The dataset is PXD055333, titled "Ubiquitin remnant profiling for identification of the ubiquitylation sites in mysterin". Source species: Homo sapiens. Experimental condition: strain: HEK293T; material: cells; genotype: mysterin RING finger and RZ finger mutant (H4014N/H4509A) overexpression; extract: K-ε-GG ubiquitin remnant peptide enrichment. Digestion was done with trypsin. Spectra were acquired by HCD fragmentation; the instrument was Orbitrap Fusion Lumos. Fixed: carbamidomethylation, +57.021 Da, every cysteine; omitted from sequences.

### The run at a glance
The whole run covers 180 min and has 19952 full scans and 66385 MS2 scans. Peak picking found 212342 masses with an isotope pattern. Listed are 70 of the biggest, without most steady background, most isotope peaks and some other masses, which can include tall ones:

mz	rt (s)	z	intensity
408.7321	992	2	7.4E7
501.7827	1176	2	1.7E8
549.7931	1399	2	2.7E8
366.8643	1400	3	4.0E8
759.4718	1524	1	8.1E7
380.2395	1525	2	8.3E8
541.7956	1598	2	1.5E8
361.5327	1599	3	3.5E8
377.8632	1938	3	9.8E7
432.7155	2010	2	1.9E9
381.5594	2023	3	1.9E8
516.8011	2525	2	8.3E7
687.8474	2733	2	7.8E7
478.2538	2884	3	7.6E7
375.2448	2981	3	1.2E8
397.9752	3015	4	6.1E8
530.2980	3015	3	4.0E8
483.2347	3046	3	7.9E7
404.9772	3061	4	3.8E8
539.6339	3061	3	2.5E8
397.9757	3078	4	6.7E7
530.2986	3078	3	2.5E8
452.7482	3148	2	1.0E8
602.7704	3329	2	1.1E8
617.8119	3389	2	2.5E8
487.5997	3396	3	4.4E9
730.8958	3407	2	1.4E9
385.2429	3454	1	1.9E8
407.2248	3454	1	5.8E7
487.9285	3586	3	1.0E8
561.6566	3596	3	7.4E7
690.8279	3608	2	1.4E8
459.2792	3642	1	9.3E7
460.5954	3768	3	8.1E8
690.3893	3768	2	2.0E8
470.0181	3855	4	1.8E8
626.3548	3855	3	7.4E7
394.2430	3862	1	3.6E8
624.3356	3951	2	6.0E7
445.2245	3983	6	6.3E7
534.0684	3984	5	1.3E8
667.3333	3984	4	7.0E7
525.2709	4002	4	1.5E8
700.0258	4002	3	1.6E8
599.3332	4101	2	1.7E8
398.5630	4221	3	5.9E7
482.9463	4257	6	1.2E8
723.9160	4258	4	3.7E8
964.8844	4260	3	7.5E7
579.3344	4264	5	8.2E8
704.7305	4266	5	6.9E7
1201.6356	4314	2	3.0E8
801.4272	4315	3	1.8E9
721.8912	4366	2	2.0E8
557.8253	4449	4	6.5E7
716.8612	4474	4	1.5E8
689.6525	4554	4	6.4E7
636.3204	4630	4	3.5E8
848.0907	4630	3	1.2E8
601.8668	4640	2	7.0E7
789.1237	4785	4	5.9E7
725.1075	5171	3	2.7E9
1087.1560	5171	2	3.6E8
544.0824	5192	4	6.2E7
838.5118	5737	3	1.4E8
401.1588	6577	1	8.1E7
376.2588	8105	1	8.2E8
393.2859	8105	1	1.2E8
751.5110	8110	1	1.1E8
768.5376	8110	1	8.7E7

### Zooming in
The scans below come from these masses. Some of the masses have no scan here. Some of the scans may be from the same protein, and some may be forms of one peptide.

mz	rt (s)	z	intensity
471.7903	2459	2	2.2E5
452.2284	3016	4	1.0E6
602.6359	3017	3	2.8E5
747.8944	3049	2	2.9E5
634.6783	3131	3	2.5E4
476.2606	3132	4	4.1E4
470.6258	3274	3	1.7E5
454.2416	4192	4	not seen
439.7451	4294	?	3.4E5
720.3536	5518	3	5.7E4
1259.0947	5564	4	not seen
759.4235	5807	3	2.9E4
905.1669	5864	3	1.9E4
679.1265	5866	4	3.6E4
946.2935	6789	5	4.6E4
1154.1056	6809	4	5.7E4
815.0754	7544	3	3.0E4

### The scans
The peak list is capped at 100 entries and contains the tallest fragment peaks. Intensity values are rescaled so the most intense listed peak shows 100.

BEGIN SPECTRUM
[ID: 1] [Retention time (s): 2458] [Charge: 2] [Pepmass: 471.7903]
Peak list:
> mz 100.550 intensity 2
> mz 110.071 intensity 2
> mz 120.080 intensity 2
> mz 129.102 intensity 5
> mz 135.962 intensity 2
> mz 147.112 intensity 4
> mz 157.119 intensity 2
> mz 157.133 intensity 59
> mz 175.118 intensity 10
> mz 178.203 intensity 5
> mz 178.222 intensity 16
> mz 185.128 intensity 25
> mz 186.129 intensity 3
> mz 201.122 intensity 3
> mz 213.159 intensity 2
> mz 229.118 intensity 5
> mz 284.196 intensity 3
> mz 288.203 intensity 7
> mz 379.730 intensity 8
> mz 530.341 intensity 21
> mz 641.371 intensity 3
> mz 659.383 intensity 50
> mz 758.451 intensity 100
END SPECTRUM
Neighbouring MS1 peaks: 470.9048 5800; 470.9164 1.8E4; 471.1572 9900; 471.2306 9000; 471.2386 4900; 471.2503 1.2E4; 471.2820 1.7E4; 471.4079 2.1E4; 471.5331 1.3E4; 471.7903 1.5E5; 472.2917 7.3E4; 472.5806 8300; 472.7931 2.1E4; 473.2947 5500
What each peak is: 175.118 y(1) +R, 288.203 y(2) +L, 530.341 y(3) +K(gg), 659.383 y(4) +E, 758.451 y(5) +V, 379.730 y(5)++, 185.128 b(2) +AI, 284.196 b(3) +V, 641.371 y(4)-H2O, 157.133 a(2), 201.122 internal VE-CO, 213.159 internal IV, 229.118 internal VE, 186.129 b(2) isotope
Proposed sequence: AIVEK(gg)LR, 99%
Protein: X-ray repair cross-complementing protein 6 (XRCC6, P12956)

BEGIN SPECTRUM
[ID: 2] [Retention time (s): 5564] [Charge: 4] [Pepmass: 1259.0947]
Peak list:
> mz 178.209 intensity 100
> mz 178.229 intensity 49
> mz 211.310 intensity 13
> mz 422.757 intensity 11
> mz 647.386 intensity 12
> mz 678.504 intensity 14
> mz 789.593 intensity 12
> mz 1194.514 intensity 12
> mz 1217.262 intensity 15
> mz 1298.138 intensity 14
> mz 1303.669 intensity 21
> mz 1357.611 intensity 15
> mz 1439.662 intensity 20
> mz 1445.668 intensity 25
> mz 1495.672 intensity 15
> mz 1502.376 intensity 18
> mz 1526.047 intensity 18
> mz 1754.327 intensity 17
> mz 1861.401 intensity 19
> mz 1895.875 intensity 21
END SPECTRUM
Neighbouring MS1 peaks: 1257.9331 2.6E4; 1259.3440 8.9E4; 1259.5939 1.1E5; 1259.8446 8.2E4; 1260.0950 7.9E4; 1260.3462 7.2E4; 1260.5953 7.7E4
What each peak is: nothing assigned
Proposed sequence: unidentified

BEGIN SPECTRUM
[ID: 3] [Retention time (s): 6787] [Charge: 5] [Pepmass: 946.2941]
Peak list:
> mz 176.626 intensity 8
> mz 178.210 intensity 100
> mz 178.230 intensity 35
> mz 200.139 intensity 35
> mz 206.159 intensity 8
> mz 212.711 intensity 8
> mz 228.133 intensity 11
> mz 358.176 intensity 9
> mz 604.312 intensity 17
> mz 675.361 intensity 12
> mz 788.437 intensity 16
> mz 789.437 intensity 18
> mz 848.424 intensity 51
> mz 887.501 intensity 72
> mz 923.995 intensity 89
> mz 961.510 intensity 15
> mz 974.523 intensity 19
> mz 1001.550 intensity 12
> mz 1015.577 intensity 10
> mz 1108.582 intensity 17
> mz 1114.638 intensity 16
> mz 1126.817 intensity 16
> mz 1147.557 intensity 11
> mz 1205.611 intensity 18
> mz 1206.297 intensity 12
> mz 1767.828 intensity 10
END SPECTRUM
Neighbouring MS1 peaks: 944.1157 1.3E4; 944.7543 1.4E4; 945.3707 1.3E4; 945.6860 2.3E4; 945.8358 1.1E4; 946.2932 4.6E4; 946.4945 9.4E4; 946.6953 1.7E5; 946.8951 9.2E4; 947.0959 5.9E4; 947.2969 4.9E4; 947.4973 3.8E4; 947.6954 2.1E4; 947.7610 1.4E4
What each peak is: 604.312 y(5), 848.424 y(7) +PF, 961.510 y(8) +L, 1108.582 y(9) +F, 923.995 y(16)++, 974.523 y(17)++ +T, 228.133 b(2) +NI, 1015.577 b(9), 1114.638 b(10) +V, 789.437 y(13)-H2O++, 200.139 a(2), 358.176 internal PPY
Proposed sequence: NIPPYFVALVPQEEELDDQK(gg)IQVTPPGFQLVFLPFADDKR, 60%; anything else, 40%
Protein: X-ray repair cross-complementing protein 6 (XRCC6, P12956), if the peptide is right

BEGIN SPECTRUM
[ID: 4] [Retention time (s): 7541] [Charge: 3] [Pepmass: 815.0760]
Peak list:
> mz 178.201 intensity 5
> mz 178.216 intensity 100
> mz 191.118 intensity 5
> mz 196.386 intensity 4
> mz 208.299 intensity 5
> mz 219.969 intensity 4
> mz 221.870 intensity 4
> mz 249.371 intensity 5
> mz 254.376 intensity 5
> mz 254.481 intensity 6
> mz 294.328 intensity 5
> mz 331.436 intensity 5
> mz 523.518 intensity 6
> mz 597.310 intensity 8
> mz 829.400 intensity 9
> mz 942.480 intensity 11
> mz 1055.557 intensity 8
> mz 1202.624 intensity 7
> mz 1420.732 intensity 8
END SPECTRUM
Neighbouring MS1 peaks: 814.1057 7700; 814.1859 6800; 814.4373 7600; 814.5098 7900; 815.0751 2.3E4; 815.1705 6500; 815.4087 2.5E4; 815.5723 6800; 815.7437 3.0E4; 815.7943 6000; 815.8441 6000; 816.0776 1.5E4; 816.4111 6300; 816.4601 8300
What each peak is: 597.310 y(5), 829.400 y(7) +TM, 942.480 y(8) +I, 1055.557 y(9) +I, 1202.624 y(10) +F, 1420.732 y(12) +FA, 191.118 a(2)
Proposed sequence: AFNTFIDDVFAFIITMPTSHR, 90%
Protein: Lipid scramblase CLPTM1L (CLPTM1L, Q96KA5)

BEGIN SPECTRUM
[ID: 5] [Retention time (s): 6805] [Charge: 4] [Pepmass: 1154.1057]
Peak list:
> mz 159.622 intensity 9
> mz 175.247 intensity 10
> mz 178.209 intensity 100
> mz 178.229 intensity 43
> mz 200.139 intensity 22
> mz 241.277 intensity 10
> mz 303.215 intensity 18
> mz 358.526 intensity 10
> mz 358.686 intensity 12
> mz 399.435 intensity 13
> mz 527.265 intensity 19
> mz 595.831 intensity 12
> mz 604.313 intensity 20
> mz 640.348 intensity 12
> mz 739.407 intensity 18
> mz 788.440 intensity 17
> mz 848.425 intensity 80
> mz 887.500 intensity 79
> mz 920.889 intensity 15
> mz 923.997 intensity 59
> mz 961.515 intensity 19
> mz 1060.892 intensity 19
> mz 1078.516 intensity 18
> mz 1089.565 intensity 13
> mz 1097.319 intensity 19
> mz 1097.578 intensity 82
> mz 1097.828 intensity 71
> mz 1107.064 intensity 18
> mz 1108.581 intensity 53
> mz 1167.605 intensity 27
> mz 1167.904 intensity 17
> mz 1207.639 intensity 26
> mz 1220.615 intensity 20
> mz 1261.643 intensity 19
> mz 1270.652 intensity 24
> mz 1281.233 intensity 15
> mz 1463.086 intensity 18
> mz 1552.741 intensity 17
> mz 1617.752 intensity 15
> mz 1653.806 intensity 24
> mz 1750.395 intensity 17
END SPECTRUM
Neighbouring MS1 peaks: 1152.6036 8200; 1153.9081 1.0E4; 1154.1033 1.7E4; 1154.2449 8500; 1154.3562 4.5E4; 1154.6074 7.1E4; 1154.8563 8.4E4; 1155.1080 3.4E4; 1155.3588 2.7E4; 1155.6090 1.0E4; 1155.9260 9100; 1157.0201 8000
What each peak is: 303.215 y(2) +KR, 604.313 y(5) +ADD, 848.425 y(7) +PF, 961.515 y(8) +L, 1108.581 y(9) +F, 1207.639 y(10) +V, 923.997 y(16)++, 1750.395 y(30)++, 1261.643 y(33)+++ +ALV, 1097.319 y(38)++++, 200.139 a(2), 527.265 internal PPGFQ, 640.348 internal PPGFQL, 1097.578 y(38)++++ isotope, 1097.828 y(38)++++ 2nd isotope
Proposed sequence: NIPPYFVALVPQEEELDDQKIQVTPPGFQLVFLPFADDKR, 60%; anything else, 40%
Protein: X-ray repair cross-complementing protein 6 (XRCC6, P12956), if the peptide is right

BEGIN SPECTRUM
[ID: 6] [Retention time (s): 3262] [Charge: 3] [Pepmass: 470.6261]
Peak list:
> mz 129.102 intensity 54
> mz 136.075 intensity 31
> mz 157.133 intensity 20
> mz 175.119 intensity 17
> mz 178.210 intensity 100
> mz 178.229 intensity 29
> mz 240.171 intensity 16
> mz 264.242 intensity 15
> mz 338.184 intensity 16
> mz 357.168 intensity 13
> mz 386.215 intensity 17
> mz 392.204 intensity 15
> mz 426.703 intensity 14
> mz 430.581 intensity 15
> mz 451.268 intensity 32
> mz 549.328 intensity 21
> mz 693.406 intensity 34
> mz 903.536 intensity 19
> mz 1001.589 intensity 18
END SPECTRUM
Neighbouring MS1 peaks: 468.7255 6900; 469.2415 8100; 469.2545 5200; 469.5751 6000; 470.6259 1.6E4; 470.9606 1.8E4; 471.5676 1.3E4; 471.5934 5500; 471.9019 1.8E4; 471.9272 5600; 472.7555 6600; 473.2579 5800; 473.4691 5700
What each peak is: 175.119 y(1) +R, 338.184 y(2) +Y, 451.268 y(3) +L, 693.406 y(4) +K(gg), 903.536 y(6) +PI, 549.328 y(8)++ +PP, 157.133 a(2), 136.075 immonium Y
Proposed sequence: ALKPPPIK(gg)LYR, 99%
Protein: X-ray repair cross-complementing protein 6 (XRCC6, P12956)

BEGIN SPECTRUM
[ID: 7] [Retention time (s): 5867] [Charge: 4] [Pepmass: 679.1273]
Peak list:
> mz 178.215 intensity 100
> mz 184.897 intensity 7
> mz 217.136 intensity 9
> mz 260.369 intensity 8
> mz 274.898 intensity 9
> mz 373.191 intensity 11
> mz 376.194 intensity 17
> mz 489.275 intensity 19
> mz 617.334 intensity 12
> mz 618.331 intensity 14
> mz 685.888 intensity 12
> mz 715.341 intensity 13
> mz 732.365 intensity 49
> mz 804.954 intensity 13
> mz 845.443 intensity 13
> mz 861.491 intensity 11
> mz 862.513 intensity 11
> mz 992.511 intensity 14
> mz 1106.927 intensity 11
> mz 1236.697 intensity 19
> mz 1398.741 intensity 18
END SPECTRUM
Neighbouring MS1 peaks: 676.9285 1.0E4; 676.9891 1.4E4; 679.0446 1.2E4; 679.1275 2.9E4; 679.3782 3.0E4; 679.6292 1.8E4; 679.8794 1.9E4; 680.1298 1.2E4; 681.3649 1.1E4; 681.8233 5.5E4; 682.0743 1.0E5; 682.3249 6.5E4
What each peak is: 376.194 y(3) +SNR, 489.275 y(4) +L, 617.334 y(5) +Q, 732.365 y(6) +D, 845.443 y(7) +I, 992.511 y(8) +F, 373.191 b(3) +MIQ, 1398.741 b(11), 804.954 b(13)++ +PI, 861.491 b(14)++ +L, 715.341 y(6)-NH3, 217.136 a(2)
Proposed sequence: MIQLGK(gg)TVHYLPILFIDQLSNR, 90%
Protein: Lipid scramblase CLPTM1L (CLPTM1L, Q96KA5)

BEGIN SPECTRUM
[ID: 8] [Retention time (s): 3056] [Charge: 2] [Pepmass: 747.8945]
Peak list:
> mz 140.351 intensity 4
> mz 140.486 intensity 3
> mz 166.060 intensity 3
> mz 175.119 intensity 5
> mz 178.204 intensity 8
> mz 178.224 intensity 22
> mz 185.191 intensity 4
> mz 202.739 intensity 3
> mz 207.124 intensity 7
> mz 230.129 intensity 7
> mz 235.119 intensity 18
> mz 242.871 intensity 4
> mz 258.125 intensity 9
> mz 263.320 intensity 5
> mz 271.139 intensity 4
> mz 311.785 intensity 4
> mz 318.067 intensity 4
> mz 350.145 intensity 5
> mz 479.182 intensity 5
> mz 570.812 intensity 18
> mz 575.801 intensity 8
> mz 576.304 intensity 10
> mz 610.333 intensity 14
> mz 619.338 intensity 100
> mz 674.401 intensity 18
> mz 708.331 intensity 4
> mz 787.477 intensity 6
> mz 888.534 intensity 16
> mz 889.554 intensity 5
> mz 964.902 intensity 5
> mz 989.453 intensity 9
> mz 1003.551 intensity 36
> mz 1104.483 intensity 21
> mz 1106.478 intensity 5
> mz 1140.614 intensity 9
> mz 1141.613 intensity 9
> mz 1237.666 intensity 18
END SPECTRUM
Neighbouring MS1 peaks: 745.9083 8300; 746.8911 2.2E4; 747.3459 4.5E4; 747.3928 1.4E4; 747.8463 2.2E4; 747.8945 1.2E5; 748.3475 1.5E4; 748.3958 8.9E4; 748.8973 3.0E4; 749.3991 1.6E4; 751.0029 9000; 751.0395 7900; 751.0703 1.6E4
What each peak is: 175.119 y(1) +R, 674.401 y(5), 787.477 y(6) +I, 888.534 y(7) +T, 1003.551 y(8) +D, 1140.614 y(9) +H, 570.812 y(9)++, 1237.666 y(10) +P, 619.338 y(10)++, 258.125 b(2) +AW, 610.333 y(10)-H2O++, 230.129 a(2), 207.124 internal PH-CO, 235.119 internal PH, 350.145 internal PHD, 1141.613 y(9) isotope
Proposed sequence: AWPHDTIGSLK(gg)R, 99%
Protein: Transmembrane and ubiquitin-like domain-containing protein 1 (TMUB1, Q9BVT8)

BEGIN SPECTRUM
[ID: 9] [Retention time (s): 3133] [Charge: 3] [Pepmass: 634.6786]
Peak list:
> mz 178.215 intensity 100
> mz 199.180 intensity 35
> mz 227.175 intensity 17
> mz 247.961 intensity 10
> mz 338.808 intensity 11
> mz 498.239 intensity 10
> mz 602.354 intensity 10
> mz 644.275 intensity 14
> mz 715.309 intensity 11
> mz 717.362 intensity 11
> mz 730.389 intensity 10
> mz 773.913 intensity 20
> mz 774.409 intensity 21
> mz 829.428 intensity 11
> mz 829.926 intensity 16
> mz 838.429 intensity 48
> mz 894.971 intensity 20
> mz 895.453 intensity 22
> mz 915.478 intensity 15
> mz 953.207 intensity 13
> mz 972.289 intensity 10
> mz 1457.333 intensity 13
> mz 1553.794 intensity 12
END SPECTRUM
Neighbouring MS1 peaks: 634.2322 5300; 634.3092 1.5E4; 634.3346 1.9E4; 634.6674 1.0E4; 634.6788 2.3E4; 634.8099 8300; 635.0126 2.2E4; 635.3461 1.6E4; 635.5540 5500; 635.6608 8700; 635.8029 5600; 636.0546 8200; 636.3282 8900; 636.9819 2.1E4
What each peak is: 730.389 y(5), 915.478 y(7) +GQ, 717.362 y(11)++, 773.913 y(12)++ +L, 838.429 y(13)++ +E, 894.971 y(14)++ +L, 227.175 b(2) +IL, 829.428 y(13)-H2O++, 829.926 y(13)-NH3++, 199.180 a(2), 774.409 y(12)++ isotope
Proposed sequence: ILELDQFKGQQGQK(gg)R, 90%
Protein: X-ray repair cross-complementing protein 6 (XRCC6, P12956)

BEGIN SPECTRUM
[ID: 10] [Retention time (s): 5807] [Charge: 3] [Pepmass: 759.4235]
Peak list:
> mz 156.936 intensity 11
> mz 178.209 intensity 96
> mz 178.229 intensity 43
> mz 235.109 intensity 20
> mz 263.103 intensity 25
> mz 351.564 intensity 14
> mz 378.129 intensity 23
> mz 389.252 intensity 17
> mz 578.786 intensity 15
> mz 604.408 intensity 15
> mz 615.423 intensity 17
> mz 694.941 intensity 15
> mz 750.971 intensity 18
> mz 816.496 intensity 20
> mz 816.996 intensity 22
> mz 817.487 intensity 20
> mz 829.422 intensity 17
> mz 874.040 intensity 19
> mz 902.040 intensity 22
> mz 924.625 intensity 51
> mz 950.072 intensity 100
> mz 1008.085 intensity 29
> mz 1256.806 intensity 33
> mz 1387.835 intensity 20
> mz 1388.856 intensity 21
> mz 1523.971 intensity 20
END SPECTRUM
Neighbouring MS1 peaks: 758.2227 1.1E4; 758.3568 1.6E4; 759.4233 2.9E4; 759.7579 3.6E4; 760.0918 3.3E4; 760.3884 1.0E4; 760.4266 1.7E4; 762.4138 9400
What each peak is: 389.252 y(2) +K(gg)K, 615.423 y(4) +LL, 924.625 y(7) +PLV, 1256.806 y(10) +GFK, 1387.835 y(11) +M, 750.971 y(12)++ +L, 816.496 y(13)++ +M, 950.072 y(16)++ +PGL, 263.103 b(2) +FD, 378.129 b(3) +D, 235.109 a(2), 816.996 y(13)++ isotope
Proposed sequence: FDDPGLMLMGFKPLVLLK(gg)K, 95%
Protein: X-ray repair cross-complementing protein 6 (XRCC6, P12956)

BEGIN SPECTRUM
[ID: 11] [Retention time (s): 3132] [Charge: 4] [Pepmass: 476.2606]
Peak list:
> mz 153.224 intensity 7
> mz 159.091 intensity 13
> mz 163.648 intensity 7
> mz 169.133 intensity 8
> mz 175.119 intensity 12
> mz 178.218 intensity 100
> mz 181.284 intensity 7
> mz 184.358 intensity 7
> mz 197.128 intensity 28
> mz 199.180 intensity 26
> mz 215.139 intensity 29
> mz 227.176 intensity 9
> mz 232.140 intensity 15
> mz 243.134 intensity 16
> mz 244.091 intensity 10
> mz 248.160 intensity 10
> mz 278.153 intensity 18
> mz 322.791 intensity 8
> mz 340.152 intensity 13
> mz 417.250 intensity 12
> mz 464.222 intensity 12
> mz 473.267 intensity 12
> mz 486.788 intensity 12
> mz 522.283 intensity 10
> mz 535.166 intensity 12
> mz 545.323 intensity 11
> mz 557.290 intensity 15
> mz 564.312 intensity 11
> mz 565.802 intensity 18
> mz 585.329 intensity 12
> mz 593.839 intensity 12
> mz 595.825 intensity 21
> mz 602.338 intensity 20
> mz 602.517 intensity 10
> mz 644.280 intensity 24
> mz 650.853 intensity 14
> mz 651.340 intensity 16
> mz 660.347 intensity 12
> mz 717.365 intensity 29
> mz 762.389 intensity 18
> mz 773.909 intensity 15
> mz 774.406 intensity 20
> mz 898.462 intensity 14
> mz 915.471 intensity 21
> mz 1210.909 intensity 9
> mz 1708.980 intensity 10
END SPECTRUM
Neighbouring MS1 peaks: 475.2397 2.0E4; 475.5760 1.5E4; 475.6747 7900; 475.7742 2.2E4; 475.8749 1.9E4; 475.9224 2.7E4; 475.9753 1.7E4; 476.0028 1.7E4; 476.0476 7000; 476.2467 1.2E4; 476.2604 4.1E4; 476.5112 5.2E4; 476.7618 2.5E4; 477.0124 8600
Same neutral mass as scan 9, in a different charge state and at about the same time. Recurring here: that scan's b(2), y(7), y(11)++ and y(12)++.
What each peak is: 175.119 y(1) +R, 417.250 y(2) +K(gg), 545.323 y(3) +Q, 602.338 y(4) +G, 915.471 y(7) +GQQ, 522.283 y(8)++ +K, 595.825 y(9)++ +F, 717.365 y(11)++ +DQ, 773.909 y(12)++ +L, 227.176 b(2) +IL, 650.853 b(11)++, 898.462 y(7)-NH3, 651.340 y(10)-NH3++, 199.180 a(2), 774.406 y(12)++ isotope
Proposed sequence: ILELDQFKGQQGQK(gg)R, 99%
Protein: X-ray repair cross-complementing protein 6 (XRCC6, P12956)

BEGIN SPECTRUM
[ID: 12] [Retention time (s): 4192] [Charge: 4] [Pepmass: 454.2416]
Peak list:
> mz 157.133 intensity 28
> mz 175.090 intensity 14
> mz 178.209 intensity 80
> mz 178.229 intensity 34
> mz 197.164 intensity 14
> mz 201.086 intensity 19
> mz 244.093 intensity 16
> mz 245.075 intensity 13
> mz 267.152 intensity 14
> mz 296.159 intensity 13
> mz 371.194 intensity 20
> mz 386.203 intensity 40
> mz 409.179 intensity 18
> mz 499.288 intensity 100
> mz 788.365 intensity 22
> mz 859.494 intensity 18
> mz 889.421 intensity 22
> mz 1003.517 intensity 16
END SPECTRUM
What each peak is: 409.179 y(3) +FQD, 788.365 y(5) +K(gg)H, 889.421 y(6) +T, 386.203 b(3) +KQE, 499.288 b(4) +L, 244.093 y(2)-H2O, 245.075 y(2)-NH3, 201.086 internal EA, 371.194 internal QEL
Proposed sequence: KQELLEALTK(gg)HFQD, 90%
Protein: X-ray repair cross-complementing protein 6 (XRCC6, P12956)

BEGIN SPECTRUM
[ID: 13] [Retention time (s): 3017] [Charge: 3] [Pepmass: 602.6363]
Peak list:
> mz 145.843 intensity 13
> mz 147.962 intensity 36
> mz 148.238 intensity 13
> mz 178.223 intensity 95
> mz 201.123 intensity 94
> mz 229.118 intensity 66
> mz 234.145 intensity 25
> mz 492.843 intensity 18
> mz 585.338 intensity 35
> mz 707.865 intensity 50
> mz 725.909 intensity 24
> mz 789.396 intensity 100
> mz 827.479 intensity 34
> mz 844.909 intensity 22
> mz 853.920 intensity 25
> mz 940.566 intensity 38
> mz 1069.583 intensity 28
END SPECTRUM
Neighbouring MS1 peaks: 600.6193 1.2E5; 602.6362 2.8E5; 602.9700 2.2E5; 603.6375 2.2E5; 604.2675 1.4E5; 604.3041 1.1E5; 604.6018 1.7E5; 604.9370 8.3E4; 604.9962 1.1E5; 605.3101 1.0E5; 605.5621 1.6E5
What each peak is: 234.145 y(2) +SK, 585.338 y(5) +THI, 827.479 y(6) +K(gg), 940.566 y(7) +L, 1069.583 y(8) +E, 707.865 y(11)++ +SEE, 789.396 y(12)++ +Y, 853.920 y(13)++ +E, 229.118 b(2) +VE, 844.909 y(13)-H2O++, 201.123 a(2)
Proposed sequence: VEYSEEELK(gg)THISK, 99%
Protein: X-ray repair cross-complementing protein 6 (XRCC6, P12956)

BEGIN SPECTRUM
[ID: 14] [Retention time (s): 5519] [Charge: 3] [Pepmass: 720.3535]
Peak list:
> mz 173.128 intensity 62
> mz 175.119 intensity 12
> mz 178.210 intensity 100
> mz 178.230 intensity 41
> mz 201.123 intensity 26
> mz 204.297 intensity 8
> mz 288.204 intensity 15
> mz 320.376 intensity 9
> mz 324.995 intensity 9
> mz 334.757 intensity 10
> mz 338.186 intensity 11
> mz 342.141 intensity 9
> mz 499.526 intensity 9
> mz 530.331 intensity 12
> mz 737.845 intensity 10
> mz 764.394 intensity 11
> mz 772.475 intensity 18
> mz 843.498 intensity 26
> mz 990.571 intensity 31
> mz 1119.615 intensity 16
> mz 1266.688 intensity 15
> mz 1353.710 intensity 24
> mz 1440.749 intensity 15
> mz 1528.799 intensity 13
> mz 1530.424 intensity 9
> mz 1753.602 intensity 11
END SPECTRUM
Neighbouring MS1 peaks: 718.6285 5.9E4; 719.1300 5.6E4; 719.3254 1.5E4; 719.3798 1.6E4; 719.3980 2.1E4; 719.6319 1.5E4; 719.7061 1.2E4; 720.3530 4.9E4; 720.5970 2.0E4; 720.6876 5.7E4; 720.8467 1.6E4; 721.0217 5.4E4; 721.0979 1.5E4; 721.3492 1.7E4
What each peak is: 175.119 y(1) +R, 288.204 y(2) +I, 530.331 y(4) +EL, 772.475 y(5) +K(gg), 843.498 y(6) +A, 990.571 y(7) +F, 1119.615 y(8) +E, 1266.688 y(9) +F, 1353.710 y(10) +S, 1440.749 y(11) +S, 764.394 y(12)++ +S, 201.123 b(2) +SL, 173.128 a(2)
Proposed sequence: SLMDNASSSFEFAK(gg)ELIR, 99%
Protein: Intraflagellar transport protein 56 (IFT56, A0AVF1)

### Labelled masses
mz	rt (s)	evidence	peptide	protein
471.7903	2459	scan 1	AIVEK(gg)LR	XRCC6
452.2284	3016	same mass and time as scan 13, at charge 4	VEYSEEELK(gg)THISK	XRCC6
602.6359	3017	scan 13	VEYSEEELK(gg)THISK	XRCC6
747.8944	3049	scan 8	AWPHDTIGSLK(gg)R	TMUB1
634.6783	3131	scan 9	ILELDQFKGQQGQK(gg)R	XRCC6
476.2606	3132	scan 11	ILELDQFKGQQGQK(gg)R	XRCC6
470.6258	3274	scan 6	ALKPPPIK(gg)LYR	XRCC6
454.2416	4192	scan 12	KQELLEALTK(gg)HFQD	XRCC6
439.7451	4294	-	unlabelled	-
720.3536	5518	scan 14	SLMDNASSSFEFAK(gg)ELIR	IFT56
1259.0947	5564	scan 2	unlabelled	-
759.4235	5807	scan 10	FDDPGLMLMGFKPLVLLK(gg)K	XRCC6
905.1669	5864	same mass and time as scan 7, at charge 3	MIQLGK(gg)TVHYLPILFIDQLSNR	CLPTM1L
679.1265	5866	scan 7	MIQLGK(gg)TVHYLPILFIDQLSNR	CLPTM1L
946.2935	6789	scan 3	NIPPYFVALVPQEEELDDQK(gg)IQVTPPGFQLVFLPFADDKR (uncertain)	XRCC6, if the peptide is right
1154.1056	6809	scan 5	NIPPYFVALVPQEEELDDQKIQVTPPGFQLVFLPFADDKR (uncertain)	XRCC6, if the peptide is right
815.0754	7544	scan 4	AFNTFIDDVFAFIITMPTSHR	CLPTM1L

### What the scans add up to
- Scans 1, 6, 9, 10, 11, 12 and 13: 6 peptides of X-ray repair cross-complementing protein 6 (XRCC6, P12956). These scans cover residues 116-130, 280-290, 340-358, 464-470, 557-570 and 596-609 of its 609 residues. Scans 3 and 5 may belong here too.
- Scans 4 and 7: 2 peptides of Lipid scramblase CLPTM1L (CLPTM1L, Q96KA5). These scans cover residues 200-221 and 473-493 of its 538 residues.